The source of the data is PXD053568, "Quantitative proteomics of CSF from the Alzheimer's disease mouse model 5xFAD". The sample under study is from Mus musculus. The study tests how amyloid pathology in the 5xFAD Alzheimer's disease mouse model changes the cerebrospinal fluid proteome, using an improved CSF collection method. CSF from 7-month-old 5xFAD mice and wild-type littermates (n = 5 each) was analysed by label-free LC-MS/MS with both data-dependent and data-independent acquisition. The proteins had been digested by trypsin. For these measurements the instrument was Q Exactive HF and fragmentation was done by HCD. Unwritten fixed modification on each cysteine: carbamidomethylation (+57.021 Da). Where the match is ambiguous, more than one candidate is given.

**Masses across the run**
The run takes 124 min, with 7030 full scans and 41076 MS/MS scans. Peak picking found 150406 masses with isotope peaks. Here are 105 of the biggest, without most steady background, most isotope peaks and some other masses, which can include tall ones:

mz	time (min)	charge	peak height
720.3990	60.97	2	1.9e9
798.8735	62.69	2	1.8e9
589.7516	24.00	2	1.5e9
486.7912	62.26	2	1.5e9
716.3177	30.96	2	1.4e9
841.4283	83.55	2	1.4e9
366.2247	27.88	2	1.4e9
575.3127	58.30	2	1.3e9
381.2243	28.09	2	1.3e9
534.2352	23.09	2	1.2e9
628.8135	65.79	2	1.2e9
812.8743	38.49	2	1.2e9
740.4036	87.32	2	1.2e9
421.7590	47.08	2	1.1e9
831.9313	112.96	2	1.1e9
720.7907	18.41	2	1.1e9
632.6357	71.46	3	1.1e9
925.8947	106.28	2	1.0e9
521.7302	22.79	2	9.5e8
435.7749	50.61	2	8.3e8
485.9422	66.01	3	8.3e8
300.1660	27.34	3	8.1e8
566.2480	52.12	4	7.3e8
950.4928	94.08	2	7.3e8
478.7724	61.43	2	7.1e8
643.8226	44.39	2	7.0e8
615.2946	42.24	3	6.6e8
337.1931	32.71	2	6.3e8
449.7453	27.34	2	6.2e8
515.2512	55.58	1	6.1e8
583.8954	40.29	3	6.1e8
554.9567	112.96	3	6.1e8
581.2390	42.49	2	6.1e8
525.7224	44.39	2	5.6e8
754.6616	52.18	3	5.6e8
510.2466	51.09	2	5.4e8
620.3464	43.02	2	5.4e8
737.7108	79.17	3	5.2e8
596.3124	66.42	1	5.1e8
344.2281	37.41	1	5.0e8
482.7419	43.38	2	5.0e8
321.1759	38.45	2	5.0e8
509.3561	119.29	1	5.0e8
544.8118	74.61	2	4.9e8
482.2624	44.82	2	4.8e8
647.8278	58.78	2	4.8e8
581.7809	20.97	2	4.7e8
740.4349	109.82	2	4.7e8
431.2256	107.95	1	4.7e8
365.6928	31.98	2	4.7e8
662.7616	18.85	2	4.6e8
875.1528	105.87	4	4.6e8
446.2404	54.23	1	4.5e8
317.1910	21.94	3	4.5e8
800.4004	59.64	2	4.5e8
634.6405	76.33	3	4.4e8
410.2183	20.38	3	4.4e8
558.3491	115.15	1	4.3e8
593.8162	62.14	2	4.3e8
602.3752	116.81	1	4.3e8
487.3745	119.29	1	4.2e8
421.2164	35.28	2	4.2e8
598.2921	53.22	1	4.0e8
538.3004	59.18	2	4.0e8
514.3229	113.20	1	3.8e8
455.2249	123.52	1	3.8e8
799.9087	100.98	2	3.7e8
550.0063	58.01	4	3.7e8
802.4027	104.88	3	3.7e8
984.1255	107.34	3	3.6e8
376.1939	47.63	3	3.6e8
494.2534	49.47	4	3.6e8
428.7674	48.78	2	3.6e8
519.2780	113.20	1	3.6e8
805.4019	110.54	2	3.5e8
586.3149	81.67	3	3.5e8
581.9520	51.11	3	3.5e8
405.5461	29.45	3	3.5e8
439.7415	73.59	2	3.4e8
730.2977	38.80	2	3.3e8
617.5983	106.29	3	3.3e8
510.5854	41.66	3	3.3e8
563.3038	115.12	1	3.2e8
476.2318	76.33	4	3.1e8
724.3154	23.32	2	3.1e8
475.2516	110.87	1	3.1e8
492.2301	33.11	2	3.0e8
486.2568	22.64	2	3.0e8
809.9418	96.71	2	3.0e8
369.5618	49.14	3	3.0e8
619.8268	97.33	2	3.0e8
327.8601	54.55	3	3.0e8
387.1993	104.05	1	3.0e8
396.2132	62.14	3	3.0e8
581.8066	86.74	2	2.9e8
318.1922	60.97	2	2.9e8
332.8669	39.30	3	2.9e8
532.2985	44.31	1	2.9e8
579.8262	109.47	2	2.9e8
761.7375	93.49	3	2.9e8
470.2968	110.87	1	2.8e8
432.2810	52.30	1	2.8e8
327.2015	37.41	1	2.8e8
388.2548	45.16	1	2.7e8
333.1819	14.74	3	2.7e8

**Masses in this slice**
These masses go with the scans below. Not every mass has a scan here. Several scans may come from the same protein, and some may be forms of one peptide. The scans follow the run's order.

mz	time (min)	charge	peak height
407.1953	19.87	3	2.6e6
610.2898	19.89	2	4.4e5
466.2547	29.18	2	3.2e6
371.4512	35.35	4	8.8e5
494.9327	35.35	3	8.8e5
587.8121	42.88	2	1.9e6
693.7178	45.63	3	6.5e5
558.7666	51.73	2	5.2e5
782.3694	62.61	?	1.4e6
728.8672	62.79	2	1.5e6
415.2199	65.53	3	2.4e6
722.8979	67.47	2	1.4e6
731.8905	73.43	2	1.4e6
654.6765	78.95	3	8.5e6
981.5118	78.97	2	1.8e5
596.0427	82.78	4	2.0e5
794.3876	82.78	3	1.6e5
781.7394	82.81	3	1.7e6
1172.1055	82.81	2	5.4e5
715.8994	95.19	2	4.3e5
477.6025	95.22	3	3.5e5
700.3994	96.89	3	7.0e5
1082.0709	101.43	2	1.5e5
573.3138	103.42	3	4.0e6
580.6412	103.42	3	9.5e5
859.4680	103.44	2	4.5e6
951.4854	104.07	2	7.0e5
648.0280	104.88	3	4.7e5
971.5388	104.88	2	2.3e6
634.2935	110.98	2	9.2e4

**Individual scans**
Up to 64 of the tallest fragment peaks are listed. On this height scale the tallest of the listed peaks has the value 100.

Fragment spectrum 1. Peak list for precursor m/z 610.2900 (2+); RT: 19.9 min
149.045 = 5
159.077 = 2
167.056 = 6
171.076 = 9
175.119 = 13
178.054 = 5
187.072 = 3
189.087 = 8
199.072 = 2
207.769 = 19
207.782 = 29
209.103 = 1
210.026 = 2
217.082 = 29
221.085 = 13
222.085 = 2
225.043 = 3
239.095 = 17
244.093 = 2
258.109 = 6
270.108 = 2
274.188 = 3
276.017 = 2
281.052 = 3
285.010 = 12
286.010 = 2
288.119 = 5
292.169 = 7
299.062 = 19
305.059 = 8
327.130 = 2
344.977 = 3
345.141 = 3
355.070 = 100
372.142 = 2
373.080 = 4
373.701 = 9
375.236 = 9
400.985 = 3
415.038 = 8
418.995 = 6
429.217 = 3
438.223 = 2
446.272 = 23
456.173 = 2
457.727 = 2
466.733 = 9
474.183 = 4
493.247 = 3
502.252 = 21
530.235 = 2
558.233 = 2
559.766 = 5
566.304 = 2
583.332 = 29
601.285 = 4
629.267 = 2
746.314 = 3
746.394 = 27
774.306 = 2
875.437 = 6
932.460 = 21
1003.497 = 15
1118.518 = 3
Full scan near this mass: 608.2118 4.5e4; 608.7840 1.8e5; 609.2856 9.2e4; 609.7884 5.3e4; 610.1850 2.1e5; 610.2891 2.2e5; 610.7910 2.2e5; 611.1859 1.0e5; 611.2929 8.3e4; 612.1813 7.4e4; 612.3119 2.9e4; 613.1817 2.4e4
Candidate: TDAGEYHATVR
Estimated confidence: high, 99%
From: Lymphocyte activation gene 3 protein (Lag3, Q61790)
Peak labels:
int. DA-CO 159.077
y(1) 175.119
int. DA 187.072
a(2) 189.087
b(2)-H2O 199.072
int. HA 209.103
b(2) 217.082
int. DAG 244.093
int. AGE 258.109
b(3)-H2O 270.108
y(2) 274.188
b(3) 288.119
y(5) 2+ 292.169
b(4)-H2O 327.130
b(4) 345.141
y(6) 2+ 373.701
y(3) 375.236
y(7)-H2O 2+ 429.217
y(7) 2+ 438.223
y(4) 446.272
b(5)-H2O 456.173
y(8)-H2O 2+ 457.727
y(8) 2+ 466.733
b(5) 474.183
y(9)-H2O 2+ 493.247
y(9) 2+ 502.252
y(10) 2+ 559.766
y(5)-NH3 566.304
y(5) 583.332
prec-H2O 2+ 601.285
a(7) 746.314
y(6) 746.394
b(7) 774.306
y(7) 875.437
y(8) 932.460
y(9) 1003.497
y(10) 1118.518

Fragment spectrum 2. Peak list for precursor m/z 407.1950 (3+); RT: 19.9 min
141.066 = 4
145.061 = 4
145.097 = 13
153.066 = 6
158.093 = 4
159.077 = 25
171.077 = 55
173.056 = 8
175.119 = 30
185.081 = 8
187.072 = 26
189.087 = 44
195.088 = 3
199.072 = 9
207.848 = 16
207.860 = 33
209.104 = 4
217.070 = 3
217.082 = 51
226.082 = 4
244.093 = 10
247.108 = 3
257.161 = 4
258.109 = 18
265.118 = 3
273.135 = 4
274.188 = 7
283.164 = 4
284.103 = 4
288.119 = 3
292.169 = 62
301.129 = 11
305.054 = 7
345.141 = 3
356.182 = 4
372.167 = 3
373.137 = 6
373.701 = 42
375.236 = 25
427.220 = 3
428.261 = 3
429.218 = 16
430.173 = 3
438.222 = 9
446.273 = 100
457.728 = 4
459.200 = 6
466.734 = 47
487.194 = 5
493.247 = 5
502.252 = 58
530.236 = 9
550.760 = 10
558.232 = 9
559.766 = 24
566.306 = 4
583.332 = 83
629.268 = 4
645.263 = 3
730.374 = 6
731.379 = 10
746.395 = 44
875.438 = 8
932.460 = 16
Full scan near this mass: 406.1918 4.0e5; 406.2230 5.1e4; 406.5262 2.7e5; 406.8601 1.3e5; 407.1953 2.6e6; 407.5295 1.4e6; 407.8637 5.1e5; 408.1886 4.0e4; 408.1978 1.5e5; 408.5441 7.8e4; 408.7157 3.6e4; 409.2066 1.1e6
Same neutral mass as scan 1, at another charge and at about the same time. Shared peaks include that scan's y(6), y(6) 2+, y(7), y(7) 2+, y(8), y(8) 2+, y(9) 2+ and y(10) 2+.
Candidate: TDAGEYHATVR
Estimated confidence: high, 99%
From: Lymphocyte activation gene 3 protein (Lag3, Q61790)
Peak labels:
y(1)-NH3 158.093
int. DA-CO 159.077
y(1) 175.119
int. DA 187.072
a(2) 189.087
b(2)-H2O 199.072
int. HA 209.104
b(2) 217.082
int. DAG 244.093
y(2)-NH3 257.161
int. AGE 258.109
int. YH-CO 273.135
y(2) 274.188
y(5)-H2O 2+ 283.164
b(3) 288.119
y(5) 2+ 292.169
int. YH 301.129
b(4) 345.141
int. YHA 372.167
int. DAGE 373.137
y(6) 2+ 373.701
y(3) 375.236
y(4)-H2O 428.261
y(7)-H2O 2+ 429.218
int. EYH 430.173
y(7) 2+ 438.222
y(4) 446.273
y(8)-H2O 2+ 457.728
y(8) 2+ 466.734
int. GEYH 487.194
y(9)-H2O 2+ 493.247
y(9) 2+ 502.252
y(10)-H2O 2+ 550.760
y(10) 2+ 559.766
y(5)-NH3 566.306
y(5) 583.332
y(6) 746.395
y(7) 875.438
y(8) 932.460

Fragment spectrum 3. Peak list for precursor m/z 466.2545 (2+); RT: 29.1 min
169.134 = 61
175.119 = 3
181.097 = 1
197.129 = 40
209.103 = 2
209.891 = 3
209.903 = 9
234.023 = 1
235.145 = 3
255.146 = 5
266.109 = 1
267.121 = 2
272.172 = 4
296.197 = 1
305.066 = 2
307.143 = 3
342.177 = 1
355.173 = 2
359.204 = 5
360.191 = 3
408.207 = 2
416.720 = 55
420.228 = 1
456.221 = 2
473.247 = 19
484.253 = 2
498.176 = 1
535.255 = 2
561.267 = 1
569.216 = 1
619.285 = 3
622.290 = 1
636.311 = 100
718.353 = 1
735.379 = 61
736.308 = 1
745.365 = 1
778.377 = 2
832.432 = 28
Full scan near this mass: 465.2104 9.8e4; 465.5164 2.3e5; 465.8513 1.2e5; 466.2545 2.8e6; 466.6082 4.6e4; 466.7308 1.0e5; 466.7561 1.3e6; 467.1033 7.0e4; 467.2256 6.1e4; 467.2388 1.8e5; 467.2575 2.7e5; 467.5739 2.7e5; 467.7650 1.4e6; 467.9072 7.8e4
Candidate: VPVYNSPR
Estimated confidence: high, 99%
From: Lymphocyte activation gene 3 protein (Lag3, Q61790)
Peak labels:
a(2) 169.134
y(1) 175.119
b(2) 197.129
y(2)-NH3 255.146
y(2) 272.172
b(3) 296.197
y(3)-NH3 342.177
y(3) 359.204
int. PVY 360.191
y(7)-NH3 2+ 408.207
y(7) 2+ 416.720
y(4)-NH3 456.221
y(4) 473.247
int. PVYNS 561.267
y(5)-NH3 619.285
y(5) 636.311
y(6)-NH3 718.353
y(6) 735.379
y(7) 832.432

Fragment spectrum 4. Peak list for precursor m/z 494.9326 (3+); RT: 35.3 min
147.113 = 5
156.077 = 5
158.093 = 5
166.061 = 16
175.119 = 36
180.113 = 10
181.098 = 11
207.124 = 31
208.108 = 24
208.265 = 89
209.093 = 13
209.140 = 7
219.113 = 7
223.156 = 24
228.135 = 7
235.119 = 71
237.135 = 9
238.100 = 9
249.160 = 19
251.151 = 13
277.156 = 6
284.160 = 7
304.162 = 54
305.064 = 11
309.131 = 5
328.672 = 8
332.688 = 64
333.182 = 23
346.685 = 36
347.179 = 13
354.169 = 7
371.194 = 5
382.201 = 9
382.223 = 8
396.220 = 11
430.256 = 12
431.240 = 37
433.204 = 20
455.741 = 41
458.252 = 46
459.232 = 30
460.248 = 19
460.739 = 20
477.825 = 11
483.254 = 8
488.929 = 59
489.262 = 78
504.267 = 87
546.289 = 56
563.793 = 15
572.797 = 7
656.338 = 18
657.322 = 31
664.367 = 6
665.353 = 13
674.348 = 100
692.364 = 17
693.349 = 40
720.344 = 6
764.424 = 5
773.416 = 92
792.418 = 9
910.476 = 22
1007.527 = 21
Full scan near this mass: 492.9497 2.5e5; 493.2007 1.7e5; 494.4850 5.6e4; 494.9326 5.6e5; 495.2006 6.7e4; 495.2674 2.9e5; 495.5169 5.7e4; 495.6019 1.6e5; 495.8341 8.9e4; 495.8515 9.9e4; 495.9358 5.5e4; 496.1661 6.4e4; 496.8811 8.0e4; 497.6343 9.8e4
Candidate: QPLHPHVQLEER
Estimated confidence: high, 99%
From: Lymphocyte activation gene 3 protein (Lag3, Q61790)
Peak labels:
y(1)-NH3 158.093
y(1) 175.119
int. HP-CO 207.124
b(2)-H2O 208.108
b(2)-NH3 209.093
int. HV-CO 209.140
int. LH-CO 223.156
int. VQ 228.135
int. HP 235.119
int. HV 237.135
int. LH 251.151
y(2) 304.162
y(5)-H2O 2+ 328.672
b(6)-H2O 2+ 346.685
b(6)-NH3 2+ 347.179
int. QLE 371.194
y(9) 3+ 382.201
b(7)-H2O 2+ 396.220
y(3) 433.204
y(7) 2+ 455.741
b(4)-H2O 458.252
b(4)-NH3 459.232
b(8)-H2O 2+ 460.248
b(8)-NH3 2+ 460.739
prec-H2O 3+ 488.929
prec-NH3 3+ 489.262
y(8) 2+ 504.267
y(4) 546.289
y(9)-H2O 2+ 563.793
y(9) 2+ 572.797
y(5)-H2O 656.338
y(5)-NH3 657.322
y(5) 674.348
b(6)-H2O 692.364
b(6)-NH3 693.349
y(6) 773.416
b(7)-NH3 792.418
y(7) 910.476
y(8) 1007.527

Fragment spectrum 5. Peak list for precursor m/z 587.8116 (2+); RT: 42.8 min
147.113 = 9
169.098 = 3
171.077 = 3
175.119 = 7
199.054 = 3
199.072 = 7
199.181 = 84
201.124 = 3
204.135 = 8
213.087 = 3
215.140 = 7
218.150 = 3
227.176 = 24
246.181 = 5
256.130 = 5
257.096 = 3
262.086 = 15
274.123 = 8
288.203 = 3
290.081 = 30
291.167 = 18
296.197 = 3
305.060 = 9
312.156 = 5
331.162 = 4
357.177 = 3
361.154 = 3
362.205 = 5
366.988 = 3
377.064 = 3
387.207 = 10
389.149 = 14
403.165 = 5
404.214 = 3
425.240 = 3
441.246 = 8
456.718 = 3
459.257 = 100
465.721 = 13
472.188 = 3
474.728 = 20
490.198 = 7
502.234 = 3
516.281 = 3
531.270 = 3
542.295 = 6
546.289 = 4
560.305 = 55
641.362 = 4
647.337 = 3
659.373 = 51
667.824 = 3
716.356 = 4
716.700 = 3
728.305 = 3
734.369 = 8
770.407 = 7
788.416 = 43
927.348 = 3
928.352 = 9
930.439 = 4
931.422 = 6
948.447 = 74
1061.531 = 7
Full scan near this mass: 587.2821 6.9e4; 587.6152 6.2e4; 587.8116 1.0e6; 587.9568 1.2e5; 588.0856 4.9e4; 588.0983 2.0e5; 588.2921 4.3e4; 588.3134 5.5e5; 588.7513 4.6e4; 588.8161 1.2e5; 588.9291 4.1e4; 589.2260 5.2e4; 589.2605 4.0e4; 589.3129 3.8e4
Candidate: LLCEVTPASGK
Estimated confidence: high, 99%
From: Lymphocyte activation gene 3 protein (Lag3, Q61790)
Peak labels:
y(1) 147.113
int. PA 169.098
a(2) 199.181
int. VT 201.124
y(2) 204.135
b(2) 227.176
int. PAS 256.130
int. CE-CO 262.086
int. LC 274.123
int. CE 290.081
y(3) 291.167
int. TPAS 357.177
y(4) 362.205
b(3) 387.207
int. CEV 389.149
int. LCE 403.165
y(5)-H2O 441.246
y(5) 459.257
y(9)-H2O 2+ 465.721
y(9) 2+ 474.728
int. CEVT 490.198
int. LCEV 502.234
y(10) 2+ 531.270
y(6)-H2O 542.295
y(6) 560.305
y(7)-H2O 641.362
y(7) 659.373
y(8)-H2O 770.407
y(8) 788.416
y(9)-H2O 930.439
y(9)-NH3 931.422
y(9) 948.447
y(10) 1061.531

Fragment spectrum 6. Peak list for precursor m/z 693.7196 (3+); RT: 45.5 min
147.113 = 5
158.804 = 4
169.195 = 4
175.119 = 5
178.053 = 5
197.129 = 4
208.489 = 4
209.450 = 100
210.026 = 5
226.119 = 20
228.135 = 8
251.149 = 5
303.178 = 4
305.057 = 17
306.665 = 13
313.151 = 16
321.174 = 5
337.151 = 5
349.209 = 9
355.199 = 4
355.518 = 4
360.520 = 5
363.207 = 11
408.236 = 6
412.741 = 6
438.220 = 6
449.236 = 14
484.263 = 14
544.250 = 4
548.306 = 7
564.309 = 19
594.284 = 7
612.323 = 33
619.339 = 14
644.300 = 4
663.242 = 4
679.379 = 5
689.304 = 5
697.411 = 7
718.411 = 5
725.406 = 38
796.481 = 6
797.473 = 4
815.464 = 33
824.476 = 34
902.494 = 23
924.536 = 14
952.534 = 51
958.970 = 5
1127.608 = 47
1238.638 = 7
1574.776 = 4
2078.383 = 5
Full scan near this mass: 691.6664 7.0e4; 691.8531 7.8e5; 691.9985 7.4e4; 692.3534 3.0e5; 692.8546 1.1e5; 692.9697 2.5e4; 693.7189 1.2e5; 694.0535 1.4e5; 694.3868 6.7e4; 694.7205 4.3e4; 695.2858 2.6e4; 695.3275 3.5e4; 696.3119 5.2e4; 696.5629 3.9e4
Candidate: RQAQQIVQPQSPVAVSQSK
Estimated confidence: high, 99%
From: Fibronectin (Fn1, P11276)
Peak labels:
y(1) 147.113
int. PV 197.129
int. QP 226.119
int. VQ 228.135
b(5) 2+ 306.665
int. PQS 313.151
int. SPVA 355.199
b(6) 2+ 363.207
y(8) 2+ 408.236
b(7) 2+ 412.741
y(4) 449.236
b(4) 484.263
y(5) 548.306
y(11) 2+ 564.309
b(5) 612.323
y(6) 619.339
a(6) 697.411
y(7) 718.411
b(6) 725.406
a(7) 796.481
y(8) 815.464
b(7) 824.476
y(9) 902.494
a(8) 924.536
b(8) 952.534
y(11) 1127.608
y(12)-NH3 1238.638

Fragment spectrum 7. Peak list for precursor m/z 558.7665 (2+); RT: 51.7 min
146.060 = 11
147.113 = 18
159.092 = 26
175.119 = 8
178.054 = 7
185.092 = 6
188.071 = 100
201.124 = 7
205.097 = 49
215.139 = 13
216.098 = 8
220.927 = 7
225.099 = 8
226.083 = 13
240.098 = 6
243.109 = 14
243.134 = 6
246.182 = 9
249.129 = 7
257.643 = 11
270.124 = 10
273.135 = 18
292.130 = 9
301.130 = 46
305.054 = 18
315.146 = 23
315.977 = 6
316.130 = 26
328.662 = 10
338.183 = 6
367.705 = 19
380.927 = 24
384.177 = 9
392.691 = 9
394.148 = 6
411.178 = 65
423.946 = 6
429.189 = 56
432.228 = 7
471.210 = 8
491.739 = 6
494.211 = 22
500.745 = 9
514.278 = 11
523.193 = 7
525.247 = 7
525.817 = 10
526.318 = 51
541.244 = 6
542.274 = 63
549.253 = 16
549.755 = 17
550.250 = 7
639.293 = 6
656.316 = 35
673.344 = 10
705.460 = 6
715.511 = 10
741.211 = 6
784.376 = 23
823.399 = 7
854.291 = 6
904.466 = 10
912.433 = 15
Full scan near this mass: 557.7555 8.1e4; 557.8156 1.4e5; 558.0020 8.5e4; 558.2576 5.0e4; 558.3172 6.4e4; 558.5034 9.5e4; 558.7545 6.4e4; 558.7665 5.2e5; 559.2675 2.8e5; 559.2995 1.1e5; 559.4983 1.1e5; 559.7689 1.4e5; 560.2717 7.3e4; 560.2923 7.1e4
Candidate: HYQINQQW
Estimated confidence: high, 99%
From: Fibronectin (Fn1, P11276)
Peak labels:
imm(W) 159.092
y(1) 205.097
int. NQ 243.109
a(2) 273.135
int. YQ 292.130
b(2) 301.130
y(2)-H2O 315.146
y(2)-NH3 316.130
b(5) 2+ 328.662
b(6)-NH3 2+ 384.177
b(6) 2+ 392.691
b(3)-H2O 411.178
b(3) 429.189
a(4) 514.278
b(4)-NH3 525.247
b(4) 542.274
prec-H2O 2+ 549.755
prec-NH3 2+ 550.250
b(5)-NH3 639.293
b(5) 656.316
b(6) 784.376
b(7) 912.433

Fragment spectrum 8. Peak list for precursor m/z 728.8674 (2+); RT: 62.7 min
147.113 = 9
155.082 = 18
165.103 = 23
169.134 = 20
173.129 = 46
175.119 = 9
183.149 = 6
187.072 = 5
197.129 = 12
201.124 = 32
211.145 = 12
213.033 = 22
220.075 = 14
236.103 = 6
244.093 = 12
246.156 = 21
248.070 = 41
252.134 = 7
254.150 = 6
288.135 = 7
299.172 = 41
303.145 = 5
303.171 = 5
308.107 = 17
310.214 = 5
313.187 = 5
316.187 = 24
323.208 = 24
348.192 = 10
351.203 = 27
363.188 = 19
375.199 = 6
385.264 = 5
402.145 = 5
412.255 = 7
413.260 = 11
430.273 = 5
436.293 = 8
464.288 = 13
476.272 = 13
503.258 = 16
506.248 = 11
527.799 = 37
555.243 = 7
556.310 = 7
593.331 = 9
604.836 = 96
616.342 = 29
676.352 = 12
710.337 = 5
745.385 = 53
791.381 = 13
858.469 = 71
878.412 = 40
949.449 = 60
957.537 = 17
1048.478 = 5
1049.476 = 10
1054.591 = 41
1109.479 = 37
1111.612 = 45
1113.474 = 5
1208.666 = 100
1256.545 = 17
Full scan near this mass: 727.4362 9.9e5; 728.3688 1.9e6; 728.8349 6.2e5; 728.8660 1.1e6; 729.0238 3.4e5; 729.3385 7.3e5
Candidate: SCPGPVLEIQEAR as its M+1 isotope
Estimated confidence: high, 99%
From: Lymphocyte activation gene 3 protein (Lag3, Q61790)
Peak labels:
int. PG 155.082
int. PV-CO 169.134
y(1) 175.119
int. PV 197.129
a(2) 220.075
y(2) 246.156
b(2) 248.070
int. PGP 252.134
int. GPV 254.150
int. PVL 310.214
int. PGPV 351.203
y(3) 375.199
b(4) 402.145
int. PGPVL 464.288
y(4) 503.258
y(9) 2+ 527.799
y(10) 2+ 556.310
int. PGPVLE 593.331
y(11) 2+ 604.836
y(5) 616.342
y(6) 745.385
y(7) 858.469
y(8) 957.537
y(9) 1054.591
y(10) 1111.612
y(11) 1208.666

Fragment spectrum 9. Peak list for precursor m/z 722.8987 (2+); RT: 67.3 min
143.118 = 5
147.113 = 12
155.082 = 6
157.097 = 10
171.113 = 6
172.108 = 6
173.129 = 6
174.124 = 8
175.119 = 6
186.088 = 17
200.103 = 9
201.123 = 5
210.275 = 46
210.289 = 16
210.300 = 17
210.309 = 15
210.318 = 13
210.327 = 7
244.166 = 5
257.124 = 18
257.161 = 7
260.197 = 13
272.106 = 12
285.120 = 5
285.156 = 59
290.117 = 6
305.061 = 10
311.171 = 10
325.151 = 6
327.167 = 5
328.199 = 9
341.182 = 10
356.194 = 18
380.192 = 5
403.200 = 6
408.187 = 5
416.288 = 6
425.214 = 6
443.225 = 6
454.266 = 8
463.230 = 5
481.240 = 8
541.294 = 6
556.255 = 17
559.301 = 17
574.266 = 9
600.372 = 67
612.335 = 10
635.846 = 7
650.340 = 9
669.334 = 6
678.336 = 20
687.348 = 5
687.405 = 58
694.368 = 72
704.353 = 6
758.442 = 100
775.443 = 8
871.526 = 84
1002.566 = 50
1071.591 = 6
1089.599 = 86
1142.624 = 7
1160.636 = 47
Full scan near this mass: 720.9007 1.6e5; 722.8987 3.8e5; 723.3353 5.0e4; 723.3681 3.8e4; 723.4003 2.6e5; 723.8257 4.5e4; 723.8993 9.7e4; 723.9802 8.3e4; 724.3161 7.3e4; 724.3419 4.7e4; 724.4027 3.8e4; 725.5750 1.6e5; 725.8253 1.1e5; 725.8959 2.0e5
Candidate: VGQASMIASPSGVLK
Estimated confidence: high, 99%
From: Lymphocyte activation gene 3 protein (Lag3, Q61790)
Peak labels:
y(1) 147.113
b(2) 157.097
int. QA-CO 172.108
int. GQ 186.088
int. QA 200.103
int. GQA 257.124
a(3) 257.161
y(2) 260.197
int. ASM-H2O 272.106
b(3) 285.156
int. ASM 290.117
a(4) 328.199
int. PSGV 341.182
b(4) 356.194
int. ASMI 403.200
y(4) 416.288
b(5)-H2O 425.214
b(5) 443.225
int. PSGVL 454.266
b(6)-H2O 556.255
b(6) 574.266
y(6) 600.372
y(13)-H2O 2+ 635.846
b(7)-H2O 669.334
b(7) 687.348
y(7) 687.405
y(8) 758.442
y(9) 871.526
y(10) 1002.566
y(11)-H2O 1071.591
y(11) 1089.599
y(12)-H2O 1142.624
y(12) 1160.636

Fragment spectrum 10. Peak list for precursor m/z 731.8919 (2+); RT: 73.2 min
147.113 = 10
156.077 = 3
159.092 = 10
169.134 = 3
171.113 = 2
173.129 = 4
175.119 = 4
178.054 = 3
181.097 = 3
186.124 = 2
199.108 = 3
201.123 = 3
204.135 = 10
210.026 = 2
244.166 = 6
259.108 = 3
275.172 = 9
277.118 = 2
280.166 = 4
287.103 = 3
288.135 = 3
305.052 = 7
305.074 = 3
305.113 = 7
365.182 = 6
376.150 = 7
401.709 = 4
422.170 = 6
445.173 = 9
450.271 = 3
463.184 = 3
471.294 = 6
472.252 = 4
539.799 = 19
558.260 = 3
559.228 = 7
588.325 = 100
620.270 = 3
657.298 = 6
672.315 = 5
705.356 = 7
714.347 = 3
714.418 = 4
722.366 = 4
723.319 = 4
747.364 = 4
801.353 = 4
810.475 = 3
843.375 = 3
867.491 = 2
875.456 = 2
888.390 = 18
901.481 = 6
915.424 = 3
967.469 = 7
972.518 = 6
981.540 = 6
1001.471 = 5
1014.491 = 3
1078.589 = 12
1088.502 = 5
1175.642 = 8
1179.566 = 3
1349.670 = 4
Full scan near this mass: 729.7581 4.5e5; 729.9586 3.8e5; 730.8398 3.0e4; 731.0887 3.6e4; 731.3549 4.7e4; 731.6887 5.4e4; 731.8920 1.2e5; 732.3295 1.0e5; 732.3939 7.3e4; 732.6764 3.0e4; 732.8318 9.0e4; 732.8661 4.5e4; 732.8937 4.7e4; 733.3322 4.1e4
Candidate: WTPPGGGPELPVAGK
Estimated confidence: high, 99%
From: Lymphocyte activation gene 3 protein (Lag3, Q61790)
Peak labels:
y(1) 147.113
imm(W) 159.092
int. VA 171.113
int. TP-H2O 181.097
y(2)-H2O 186.124
int. TP 199.108
y(2) 204.135
y(3) 275.172
b(2) 288.135
y(5) 471.294
y(12) 2+ 539.799
y(13) 2+ 588.325
y(8) 810.475
y(9) 867.491
y(11) 981.540
y(12) 1078.589
y(13) 1175.642

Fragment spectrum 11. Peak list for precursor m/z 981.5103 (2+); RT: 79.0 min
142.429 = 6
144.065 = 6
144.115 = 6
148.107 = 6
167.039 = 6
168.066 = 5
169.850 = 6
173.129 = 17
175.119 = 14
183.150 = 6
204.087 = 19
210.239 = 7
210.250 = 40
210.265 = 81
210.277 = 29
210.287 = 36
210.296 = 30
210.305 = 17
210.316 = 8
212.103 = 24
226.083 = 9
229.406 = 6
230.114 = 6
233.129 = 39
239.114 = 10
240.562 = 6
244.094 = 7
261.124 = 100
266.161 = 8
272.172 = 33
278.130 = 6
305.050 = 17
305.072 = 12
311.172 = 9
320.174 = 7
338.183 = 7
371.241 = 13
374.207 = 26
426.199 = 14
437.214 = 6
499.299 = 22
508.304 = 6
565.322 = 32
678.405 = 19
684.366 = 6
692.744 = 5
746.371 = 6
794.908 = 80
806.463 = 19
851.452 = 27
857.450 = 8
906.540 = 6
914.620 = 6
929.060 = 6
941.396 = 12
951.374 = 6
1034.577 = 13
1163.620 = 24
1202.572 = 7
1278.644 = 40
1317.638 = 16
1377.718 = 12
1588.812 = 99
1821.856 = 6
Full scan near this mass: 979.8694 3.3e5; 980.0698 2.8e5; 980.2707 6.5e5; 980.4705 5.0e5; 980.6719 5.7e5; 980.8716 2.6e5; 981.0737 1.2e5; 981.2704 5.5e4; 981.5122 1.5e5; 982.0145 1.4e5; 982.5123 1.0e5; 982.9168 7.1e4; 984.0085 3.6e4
Candidate: PYLPNVDEEVQIGHVPR
Estimated confidence: high, 99%
From: Fibronectin (Fn1, P11276)
Peak labels:
y(1) 175.119
int. PN 212.103
a(2) 233.129
b(2) 261.124
y(2) 272.172
int. PNV 311.172
y(3) 371.241
b(3) 374.207
int. PNVD 426.199
y(4) 508.304
y(5) 565.322
y(6) 678.405
y(14) 2+ 794.908
y(7) 806.463
y(15) 2+ 851.452
y(9) 1034.577
y(10) 1163.620
y(11) 1278.644
y(12) 1377.718
y(14) 1588.812

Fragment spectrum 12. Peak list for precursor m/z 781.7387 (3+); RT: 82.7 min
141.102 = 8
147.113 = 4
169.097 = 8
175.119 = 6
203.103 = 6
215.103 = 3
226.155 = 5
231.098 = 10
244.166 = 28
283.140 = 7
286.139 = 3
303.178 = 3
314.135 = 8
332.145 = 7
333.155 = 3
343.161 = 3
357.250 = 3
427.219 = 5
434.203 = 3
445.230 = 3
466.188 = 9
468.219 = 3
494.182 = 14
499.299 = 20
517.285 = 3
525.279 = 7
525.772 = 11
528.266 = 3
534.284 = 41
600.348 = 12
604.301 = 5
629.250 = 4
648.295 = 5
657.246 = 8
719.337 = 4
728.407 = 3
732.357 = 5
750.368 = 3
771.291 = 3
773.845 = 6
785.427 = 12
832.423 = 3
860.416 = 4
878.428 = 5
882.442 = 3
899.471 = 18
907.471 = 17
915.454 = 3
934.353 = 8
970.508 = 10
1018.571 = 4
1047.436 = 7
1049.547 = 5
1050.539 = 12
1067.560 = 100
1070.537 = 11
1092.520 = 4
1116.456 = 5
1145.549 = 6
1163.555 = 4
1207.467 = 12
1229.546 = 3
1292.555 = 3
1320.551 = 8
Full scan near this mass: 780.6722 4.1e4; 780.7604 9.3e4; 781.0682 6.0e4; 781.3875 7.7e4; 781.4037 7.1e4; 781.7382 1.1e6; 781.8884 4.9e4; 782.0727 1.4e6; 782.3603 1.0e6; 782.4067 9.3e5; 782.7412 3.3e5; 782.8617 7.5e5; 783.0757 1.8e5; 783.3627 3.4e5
Candidate: TETITGFQVDAIPANGQTPVQR
Estimated confidence: high, 99%
From: Fibronectin (Fn1, P11276)
Peak labels:
int. PA-CO 141.102
int. PA 169.097
y(1) 175.119
a(2) 203.103
int. VD 215.103
b(2) 231.098
int. PAN 283.140
int. VDA 286.139
y(2) 303.178
b(3)-H2O 314.135
b(3) 332.145
int. GFQ 333.155
int. QVD 343.161
b(4)-H2O 427.219
int. TGFQ 434.203
b(4) 445.230
int. PANGQ 468.219
y(4) 499.299
y(10)-H2O 2+ 525.279
y(10)-NH3 2+ 525.772
b(5)-H2O 528.266
y(10) 2+ 534.284
y(5) 600.348
y(6) 728.407
b(7)-H2O 732.357
b(7) 750.368
y(7) 785.427
b(8)-H2O 860.416
b(8) 878.428
y(8)-NH3 882.442
y(8) 899.471
y(9) 970.508
y(10)-H2O 1049.547
y(10)-NH3 1050.539
y(10) 1067.560
b(10) 1092.520
b(11)-H2O 1145.549
b(11) 1163.555

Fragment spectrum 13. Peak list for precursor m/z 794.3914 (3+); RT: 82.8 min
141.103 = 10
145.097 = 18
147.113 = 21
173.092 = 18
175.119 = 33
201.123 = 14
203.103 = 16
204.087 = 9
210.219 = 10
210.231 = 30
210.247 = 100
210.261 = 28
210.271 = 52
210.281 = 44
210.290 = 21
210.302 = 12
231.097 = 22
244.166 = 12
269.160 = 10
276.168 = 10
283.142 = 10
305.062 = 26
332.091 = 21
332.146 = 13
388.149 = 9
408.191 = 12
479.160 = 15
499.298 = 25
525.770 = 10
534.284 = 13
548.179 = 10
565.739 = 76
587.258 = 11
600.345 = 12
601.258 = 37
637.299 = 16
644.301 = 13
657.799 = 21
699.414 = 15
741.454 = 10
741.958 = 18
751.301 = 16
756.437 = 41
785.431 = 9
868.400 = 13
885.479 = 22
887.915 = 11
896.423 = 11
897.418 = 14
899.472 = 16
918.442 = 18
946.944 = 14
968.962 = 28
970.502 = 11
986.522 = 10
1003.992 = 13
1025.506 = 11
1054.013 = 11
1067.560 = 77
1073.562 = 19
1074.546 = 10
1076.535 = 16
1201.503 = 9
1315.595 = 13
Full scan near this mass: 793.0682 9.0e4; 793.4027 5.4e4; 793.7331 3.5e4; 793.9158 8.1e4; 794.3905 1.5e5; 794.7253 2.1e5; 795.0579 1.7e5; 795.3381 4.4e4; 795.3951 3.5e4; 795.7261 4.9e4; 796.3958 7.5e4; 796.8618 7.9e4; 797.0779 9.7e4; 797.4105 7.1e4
Against scan 12, the neutral mass is about 37.96 Da heavier. Shared peaks include that scan's y(1), y(4), y(5), y(7), y(8), y(9), y(10) and y(10) 2+. Moved by the same mass: that scan's b(11) to 1201.503.
Candidate: TETITGFQVDAIPANGQTPVQR and a potassium ion in place of a proton (+37.956 Da), position not fixed by the fragments
Estimated confidence: fairly high, 90%
From: Fibronectin (Fn1, P11276)
Peak labels:
y(1) 175.119
a(2) 203.103
b(2) 231.097
int. PAN 283.142
b(3) 332.146
y(4) 499.298
y(10)-NH3 2+ 525.770
y(10) 2+ 534.284
y(5) 600.345
y(7) 785.431
y(8) 899.472
y(17) 2+ 918.442
y(18) 2+ 968.962
y(9) 970.502
y(19) 2+ 1025.506
y(10) 1067.560
b(11) 1201.503

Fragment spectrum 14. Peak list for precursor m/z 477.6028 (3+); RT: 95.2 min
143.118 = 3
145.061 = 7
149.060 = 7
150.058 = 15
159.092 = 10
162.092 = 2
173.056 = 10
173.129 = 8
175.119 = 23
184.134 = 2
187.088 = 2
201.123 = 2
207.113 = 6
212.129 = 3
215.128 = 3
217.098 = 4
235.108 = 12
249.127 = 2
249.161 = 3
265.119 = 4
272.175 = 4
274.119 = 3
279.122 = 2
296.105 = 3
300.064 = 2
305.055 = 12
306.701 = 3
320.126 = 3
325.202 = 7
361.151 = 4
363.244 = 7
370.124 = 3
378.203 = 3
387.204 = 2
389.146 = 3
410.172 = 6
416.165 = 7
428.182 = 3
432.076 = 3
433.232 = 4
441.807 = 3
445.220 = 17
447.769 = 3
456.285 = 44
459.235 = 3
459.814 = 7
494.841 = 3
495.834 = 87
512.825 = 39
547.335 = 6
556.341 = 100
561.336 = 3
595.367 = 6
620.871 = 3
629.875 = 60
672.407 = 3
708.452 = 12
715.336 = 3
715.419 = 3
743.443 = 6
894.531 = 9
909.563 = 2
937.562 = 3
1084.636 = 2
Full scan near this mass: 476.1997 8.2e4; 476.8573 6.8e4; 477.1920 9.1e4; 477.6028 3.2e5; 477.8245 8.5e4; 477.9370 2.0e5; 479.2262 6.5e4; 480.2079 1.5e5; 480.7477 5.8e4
Candidate: GDFSLWLRPALR
Estimated confidence: high, 99%
From: Lymphocyte activation gene 3 protein (Lag3, Q61790)
Peak labels:
a(2) 145.061
imm(W) 159.092
b(2) 173.056
int. SL-CO 173.129
y(1) 175.119
int. SL 201.123
int. FS-CO 207.113
int. FS-H2O 217.098
int. FS 235.108
y(5) 2+ 306.701
b(3) 320.126
y(6) 2+ 363.244
int. SLW 387.204
b(4)-H2O 389.146
y(7)-NH3 2+ 447.769
y(8) 2+ 512.825
y(9)-H2O 2+ 547.335
y(9) 2+ 556.341
y(5)-NH3 595.367
y(10)-H2O 2+ 620.871
y(10) 2+ 629.875
y(6)-NH3 708.452
y(7)-NH3 894.531

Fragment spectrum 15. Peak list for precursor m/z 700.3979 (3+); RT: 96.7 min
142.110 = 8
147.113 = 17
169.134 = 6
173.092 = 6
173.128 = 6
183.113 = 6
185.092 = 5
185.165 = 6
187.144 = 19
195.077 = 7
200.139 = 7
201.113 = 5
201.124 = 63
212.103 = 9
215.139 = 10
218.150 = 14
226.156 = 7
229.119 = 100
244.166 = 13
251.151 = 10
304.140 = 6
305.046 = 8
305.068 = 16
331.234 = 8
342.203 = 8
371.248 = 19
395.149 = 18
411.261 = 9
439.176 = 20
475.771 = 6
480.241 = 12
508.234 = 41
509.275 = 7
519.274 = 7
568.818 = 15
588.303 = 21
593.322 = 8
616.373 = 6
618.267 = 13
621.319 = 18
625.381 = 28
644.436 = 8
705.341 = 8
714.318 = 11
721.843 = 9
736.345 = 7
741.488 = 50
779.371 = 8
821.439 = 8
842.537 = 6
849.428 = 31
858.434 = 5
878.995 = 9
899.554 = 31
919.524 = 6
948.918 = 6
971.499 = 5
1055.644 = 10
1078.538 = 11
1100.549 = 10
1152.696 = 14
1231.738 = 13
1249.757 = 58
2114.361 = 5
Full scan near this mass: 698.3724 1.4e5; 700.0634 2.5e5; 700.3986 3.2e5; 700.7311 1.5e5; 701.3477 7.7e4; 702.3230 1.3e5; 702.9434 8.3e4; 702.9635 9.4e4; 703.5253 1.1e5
Candidate: VELPCHLPPGVGTPSLLIAK as its M+1 isotope
Estimated confidence: high, 99%
From: Lymphocyte activation gene 3 protein (Lag3, Q61790)
Peak labels:
y(1) 147.113
int. PS 185.092
y(2)-H2O 200.139
a(2) 201.124
y(2) 218.150
b(2) 229.119
int. HL 251.151
y(3) 331.234
b(3) 342.203
y(7) 2+ 371.248
int. PCH 395.149
int. PSLL 411.261
int. LPCH 508.234
int. PPGVGT 509.275
y(13)-H2O 2+ 616.373
y(13) 2+ 625.381
y(6) 644.436
b(6) 736.345
y(7) 741.488
a(7) 821.439
y(8) 842.537
b(7) 849.428
y(17) 2+ 878.995
y(9) 899.554
y(11) 1055.644
b(10) 1100.549
y(12) 1152.696
y(13)-H2O 1231.738
y(13) 1249.757

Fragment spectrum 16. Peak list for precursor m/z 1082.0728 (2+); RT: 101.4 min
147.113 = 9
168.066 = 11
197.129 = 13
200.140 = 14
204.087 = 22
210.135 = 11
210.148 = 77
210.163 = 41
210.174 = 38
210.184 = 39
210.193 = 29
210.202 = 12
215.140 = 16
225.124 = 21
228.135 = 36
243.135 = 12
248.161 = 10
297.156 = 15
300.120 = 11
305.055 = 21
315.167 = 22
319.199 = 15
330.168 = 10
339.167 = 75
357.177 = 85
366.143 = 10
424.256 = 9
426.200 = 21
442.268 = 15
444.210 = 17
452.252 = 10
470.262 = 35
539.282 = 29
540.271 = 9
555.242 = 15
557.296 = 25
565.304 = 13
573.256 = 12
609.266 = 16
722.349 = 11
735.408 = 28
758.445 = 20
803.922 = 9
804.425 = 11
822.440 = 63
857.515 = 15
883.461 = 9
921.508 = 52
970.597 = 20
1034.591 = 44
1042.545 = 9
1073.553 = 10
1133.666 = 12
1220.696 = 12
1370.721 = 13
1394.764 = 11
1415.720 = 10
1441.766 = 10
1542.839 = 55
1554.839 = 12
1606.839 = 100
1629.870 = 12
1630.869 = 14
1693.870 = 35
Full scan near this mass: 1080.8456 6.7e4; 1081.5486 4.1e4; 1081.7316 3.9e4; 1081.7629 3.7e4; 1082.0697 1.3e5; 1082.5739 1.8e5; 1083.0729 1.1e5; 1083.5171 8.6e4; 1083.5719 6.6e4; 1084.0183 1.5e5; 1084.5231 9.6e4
Candidate: EINLSPDSSSVIVSGLM(+15.99)VATK
Estimated confidence: fairly high, 90%
From: Fibronectin (Fn1, P11276)
Peak labels:
y(1) 147.113
int. IN-CO 200.140
a(2) 215.140
b(2)-H2O 225.124
int. IN 228.135
b(2) 243.135
y(2) 248.161
int. NLS-H2O 297.156
int. SPD 300.120
int. NLS 315.167
y(3) 319.199
b(3)-H2O 339.167
b(3) 357.177
a(4) 442.268
b(4)-H2O 452.252
b(4) 470.262
b(5)-H2O 539.282
b(5)-NH3 540.271
b(5) 557.296
y(5) 565.304
int. PDSSSV 573.256
y(7) 735.408
y(8)-CH4SO 758.445
y(16) 2+ 803.922
y(8)-H2O 804.425
y(8) 822.440
y(9)-CH4SO 857.515
y(9) 921.508
y(10)-CH4SO 970.597
y(10) 1034.591
prec-NH3 2+ 1073.553
y(11) 1133.666
y(12) 1220.696
y(14) 1394.764
y(16)-CH4SO 1542.839
y(16) 1606.839
y(17)-CH4SO 1629.870
y(17)-CH4SO M+1 1630.869
y(17) 1693.870

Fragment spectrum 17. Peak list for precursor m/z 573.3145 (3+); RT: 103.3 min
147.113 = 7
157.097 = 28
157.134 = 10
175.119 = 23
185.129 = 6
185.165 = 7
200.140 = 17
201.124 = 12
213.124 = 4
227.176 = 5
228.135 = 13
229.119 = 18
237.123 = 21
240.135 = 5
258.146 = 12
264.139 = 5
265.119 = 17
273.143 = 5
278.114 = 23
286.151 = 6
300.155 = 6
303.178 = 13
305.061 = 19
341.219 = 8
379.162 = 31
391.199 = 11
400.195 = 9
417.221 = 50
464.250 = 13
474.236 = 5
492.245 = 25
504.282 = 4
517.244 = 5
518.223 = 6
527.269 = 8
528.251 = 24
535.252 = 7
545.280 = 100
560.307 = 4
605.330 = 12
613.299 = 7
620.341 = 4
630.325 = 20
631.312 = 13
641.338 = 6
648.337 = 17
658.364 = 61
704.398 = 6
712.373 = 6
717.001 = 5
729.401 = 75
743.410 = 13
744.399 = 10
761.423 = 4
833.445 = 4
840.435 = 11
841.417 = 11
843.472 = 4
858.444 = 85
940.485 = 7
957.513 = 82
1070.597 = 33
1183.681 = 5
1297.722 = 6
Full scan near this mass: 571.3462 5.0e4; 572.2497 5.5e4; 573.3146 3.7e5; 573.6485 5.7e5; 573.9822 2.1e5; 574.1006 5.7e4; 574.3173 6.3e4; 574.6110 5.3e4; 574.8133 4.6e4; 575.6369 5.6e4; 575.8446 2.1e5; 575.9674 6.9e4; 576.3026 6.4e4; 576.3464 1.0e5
Candidate: GVTYNIIVEALQNQR
Estimated confidence: high, 99%
From: Fibronectin (Fn1, P11276)
Peak labels:
b(2) 157.097
int. AL-CO 157.134
y(1) 175.119
int. AL 185.129
int. NI-CO 200.140
int. VT 201.124
int. II 227.176
int. NI 228.135
int. VE 229.119
int. TY-CO 237.123
b(3)-H2O 240.135
b(3) 258.146
int. TY 265.119
y(4) 2+ 273.143
int. YN 278.114
y(2)-NH3 286.151
int. VEA 300.155
y(2) 303.178
int. NII 341.219
int. TYN 379.162
int. YNI 391.199
y(3)-NH3 400.195
y(3) 417.221
int. TYNI 492.245
int. YNII 504.282
b(5)-H2O 517.244
b(5)-NH3 518.223
y(4)-H2O 527.269
y(4)-NH3 528.251
b(5) 535.252
y(4) 545.280
a(6) 620.341
b(6)-H2O 630.325
b(6)-NH3 631.312
y(5)-NH3 641.338
b(6) 648.337
y(5) 658.364
y(6)-NH3 712.373
y(6) 729.401
b(7)-H2O 743.410
b(7)-NH3 744.399
b(7) 761.423
y(7)-H2O 840.435
y(7)-NH3 841.417
y(7) 858.444
y(8)-NH3 940.485
y(8) 957.513
y(9) 1070.597
y(10) 1183.681
y(11) 1297.722

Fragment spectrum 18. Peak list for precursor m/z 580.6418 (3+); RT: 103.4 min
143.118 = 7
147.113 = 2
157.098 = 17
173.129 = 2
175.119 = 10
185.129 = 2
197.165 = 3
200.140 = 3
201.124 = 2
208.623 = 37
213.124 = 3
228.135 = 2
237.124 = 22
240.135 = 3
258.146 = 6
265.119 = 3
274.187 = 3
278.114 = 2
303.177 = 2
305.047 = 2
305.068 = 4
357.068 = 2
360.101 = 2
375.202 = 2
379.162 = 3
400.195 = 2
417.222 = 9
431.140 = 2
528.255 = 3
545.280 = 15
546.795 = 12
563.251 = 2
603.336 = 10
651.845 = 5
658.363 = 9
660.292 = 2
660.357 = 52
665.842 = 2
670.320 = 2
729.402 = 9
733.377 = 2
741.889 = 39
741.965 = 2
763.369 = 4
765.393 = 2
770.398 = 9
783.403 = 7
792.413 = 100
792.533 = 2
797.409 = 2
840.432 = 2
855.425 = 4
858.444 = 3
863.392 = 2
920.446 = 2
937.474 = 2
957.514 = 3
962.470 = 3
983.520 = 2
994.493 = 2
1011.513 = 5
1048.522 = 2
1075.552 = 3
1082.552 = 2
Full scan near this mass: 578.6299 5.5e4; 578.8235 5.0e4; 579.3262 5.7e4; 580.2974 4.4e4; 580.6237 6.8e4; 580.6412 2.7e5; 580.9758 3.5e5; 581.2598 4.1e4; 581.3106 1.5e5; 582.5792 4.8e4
Candidate: no reliable match

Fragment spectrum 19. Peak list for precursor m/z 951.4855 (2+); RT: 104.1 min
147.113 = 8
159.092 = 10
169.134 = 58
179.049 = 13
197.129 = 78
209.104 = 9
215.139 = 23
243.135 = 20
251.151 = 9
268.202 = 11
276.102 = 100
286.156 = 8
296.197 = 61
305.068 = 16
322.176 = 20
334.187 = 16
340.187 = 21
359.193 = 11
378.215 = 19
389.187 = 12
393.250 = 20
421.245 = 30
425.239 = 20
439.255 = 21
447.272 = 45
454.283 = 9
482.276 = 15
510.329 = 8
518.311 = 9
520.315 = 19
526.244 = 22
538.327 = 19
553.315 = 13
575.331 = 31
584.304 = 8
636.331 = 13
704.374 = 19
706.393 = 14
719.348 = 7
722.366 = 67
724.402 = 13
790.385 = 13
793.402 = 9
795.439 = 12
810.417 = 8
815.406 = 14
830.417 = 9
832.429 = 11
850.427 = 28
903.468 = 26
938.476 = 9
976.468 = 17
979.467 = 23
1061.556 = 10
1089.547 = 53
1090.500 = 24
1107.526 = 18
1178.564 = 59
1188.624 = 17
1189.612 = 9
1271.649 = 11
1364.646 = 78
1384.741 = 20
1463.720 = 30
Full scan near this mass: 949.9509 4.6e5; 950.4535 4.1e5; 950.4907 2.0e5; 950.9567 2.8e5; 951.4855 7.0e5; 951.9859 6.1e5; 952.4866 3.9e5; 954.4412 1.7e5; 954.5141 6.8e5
Candidate: ELPVVWAQEGAPVHLPC
Estimated confidence: high, 99%
From: Lymphocyte activation gene 3 protein (Lag3, Q61790)
Peak labels:
imm(W) 159.092
int. PV-CO 169.134
y(1) 179.049
int. PV 197.129
a(2) 215.139
b(2) 243.135
int. HL 251.151
y(2) 276.102
int. VW 286.156
int. PVV 296.197
b(3)-H2O 322.176
int. PVH 334.187
b(3) 340.187
y(3) 389.187
b(4)-H2O 421.245
b(4) 439.255
int. PVHL 447.272
int. PVVW 482.276
a(5) 510.329
b(5)-H2O 520.315
y(4) 526.244
b(5) 538.327
int. PVVWA 553.315
b(6)-H2O 706.393
y(6) 722.366
b(6) 724.402
y(7) 793.402
b(7) 795.439
y(15) 2+ 830.417
y(8) 850.427
y(9) 979.467
y(10)-NH3 1090.500
y(10) 1107.526
y(11) 1178.564
y(12) 1364.646
y(13) 1463.720

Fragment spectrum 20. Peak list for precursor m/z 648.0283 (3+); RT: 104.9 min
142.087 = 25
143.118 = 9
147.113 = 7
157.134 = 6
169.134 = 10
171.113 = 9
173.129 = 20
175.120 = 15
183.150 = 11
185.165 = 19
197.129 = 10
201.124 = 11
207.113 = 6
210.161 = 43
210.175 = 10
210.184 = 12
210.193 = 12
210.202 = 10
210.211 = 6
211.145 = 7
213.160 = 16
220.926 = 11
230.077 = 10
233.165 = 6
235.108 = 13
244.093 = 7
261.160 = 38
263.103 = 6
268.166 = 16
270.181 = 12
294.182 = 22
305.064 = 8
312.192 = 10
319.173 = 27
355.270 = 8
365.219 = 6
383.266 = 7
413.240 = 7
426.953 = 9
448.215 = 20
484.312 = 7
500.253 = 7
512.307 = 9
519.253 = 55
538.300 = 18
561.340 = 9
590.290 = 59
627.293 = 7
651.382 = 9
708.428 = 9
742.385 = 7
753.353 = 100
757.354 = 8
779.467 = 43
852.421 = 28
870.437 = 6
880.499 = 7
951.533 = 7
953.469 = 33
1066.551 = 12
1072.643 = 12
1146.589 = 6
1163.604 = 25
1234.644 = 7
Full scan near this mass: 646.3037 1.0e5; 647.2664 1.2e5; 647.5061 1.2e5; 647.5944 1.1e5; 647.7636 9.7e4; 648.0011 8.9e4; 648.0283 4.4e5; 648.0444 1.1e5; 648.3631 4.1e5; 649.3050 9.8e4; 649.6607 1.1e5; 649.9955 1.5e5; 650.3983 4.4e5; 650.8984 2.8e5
Candidate: VLGLEPVAPLTVYAAEGSR
Estimated confidence: high, 99%
From: Lymphocyte activation gene 3 protein (Lag3, Q61790)
Peak labels:
int. LG-CO 143.118
int. PV-CO 169.134
int. LG 171.113
int. TV-CO 173.129
y(1) 175.120
int. PL-CO 183.150
a(2) 185.165
int. PV 197.129
int. TV 201.124
int. YA-CO 207.113
int. PL 211.145
b(2) 213.160
int. YA 235.108
int. PVA 268.166
b(3) 270.181
int. PLT-H2O 294.182
int. PLT 312.192
y(3) 319.173
a(4) 355.270
int. PVAP 365.219
b(4) 383.266
int. LGLE 413.240
y(4) 448.215
a(5) 484.312
b(5) 512.307
y(5) 519.253
y(6) 590.290
b(7) 708.428
y(7) 753.353
b(8) 779.467
y(8) 852.421
y(9) 953.469
y(10) 1066.551
b(11)-H2O 1072.643
y(11)-NH3 1146.589
y(11) 1163.604
y(12) 1234.644

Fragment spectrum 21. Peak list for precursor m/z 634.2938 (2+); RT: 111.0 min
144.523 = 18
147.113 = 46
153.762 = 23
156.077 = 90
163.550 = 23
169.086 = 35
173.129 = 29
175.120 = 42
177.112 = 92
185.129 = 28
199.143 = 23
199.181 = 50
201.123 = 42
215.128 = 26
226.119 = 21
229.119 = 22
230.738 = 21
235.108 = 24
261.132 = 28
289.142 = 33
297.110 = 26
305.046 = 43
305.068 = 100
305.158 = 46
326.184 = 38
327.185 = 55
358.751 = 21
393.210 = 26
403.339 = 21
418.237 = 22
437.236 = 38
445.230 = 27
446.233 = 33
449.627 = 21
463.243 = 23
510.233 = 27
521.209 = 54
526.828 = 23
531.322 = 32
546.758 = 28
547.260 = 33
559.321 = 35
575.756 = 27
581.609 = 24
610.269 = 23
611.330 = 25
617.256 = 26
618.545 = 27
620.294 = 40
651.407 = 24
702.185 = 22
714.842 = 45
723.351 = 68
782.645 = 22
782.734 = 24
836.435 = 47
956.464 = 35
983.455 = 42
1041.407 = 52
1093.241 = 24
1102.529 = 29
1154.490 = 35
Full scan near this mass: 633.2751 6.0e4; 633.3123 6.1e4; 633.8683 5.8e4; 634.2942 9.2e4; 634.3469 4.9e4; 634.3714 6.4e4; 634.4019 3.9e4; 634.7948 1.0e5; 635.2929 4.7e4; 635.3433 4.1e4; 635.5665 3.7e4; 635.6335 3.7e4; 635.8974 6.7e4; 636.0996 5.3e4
Candidate: no peptide assigned

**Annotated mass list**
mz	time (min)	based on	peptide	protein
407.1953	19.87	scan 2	TDAGEYHATVR	Lag3
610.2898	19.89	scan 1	TDAGEYHATVR	Lag3
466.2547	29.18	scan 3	VPVYNSPR	Lag3
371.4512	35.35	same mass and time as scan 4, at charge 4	QPLHPHVQLEER	Lag3
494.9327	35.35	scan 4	QPLHPHVQLEER	Lag3
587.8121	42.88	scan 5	LLCEVTPASGK	Lag3
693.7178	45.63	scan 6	RQAQQIVQPQSPVAVSQSK	Fn1
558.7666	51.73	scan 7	HYQINQQW	Fn1
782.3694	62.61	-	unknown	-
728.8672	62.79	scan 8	SCPGPVLEIQEAR as its M+1 isotope	Lag3
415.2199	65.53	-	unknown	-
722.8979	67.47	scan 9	VGQASMIASPSGVLK	Lag3
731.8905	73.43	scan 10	WTPPGGGPELPVAGK	Lag3
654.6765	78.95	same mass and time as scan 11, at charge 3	PYLPNVDEEVQIGHVPR	Fn1
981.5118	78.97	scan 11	PYLPNVDEEVQIGHVPR	Fn1
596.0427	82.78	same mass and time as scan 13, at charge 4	TETITGFQVDAIPANGQTPVQR + a potassium ion in place of a proton (+37.956 Da) (site open)	Fn1
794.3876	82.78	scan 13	TETITGFQVDAIPANGQTPVQR plus a potassium ion in place of a proton (+37.956 Da), site not determined	Fn1
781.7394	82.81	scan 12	TETITGFQVDAIPANGQTPVQR	Fn1
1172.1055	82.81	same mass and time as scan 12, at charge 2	TETITGFQVDAIPANGQTPVQR	Fn1
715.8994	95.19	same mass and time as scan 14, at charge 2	GDFSLWLRPALR	Lag3
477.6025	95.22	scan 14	GDFSLWLRPALR	Lag3
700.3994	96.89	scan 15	VELPCHLPPGVGTPSLLIAK as its M+1 isotope	Lag3
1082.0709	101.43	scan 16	EINLSPDSSSVIVSGLM(+15.99)VATK	Fn1
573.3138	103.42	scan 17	GVTYNIIVEALQNQR	Fn1
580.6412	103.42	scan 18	unknown	-
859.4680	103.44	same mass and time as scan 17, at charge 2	GVTYNIIVEALQNQR	Fn1
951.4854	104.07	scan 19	ELPVVWAQEGAPVHLPC	Lag3
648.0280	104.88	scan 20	VLGLEPVAPLTVYAAEGSR	Lag3
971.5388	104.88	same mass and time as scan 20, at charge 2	VLGLEPVAPLTVYAAEGSR	Lag3
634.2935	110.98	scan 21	unknown	-

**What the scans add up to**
- Scans 1, 2, 3, 4, 5, 8, 9, 10, 14, 15, 19 and 20: 11 peptides of Lymphocyte activation gene 3 protein (Lag3, Q61790). These scans cover residues 28-44, 110-121, 126-148, 162-176, 205-212, 253-306, 361-371 and 385-397 of its 521 residues.
- Scans 6, 7, 11, 12, 13, 16 and 17: 6 peptides of Fibronectin (Fn1, P11276). These scans cover residues 32-50, 59-66, 1857-1877, 1928-1949, 2165-2181 and 2255-2269 of its 2477 residues.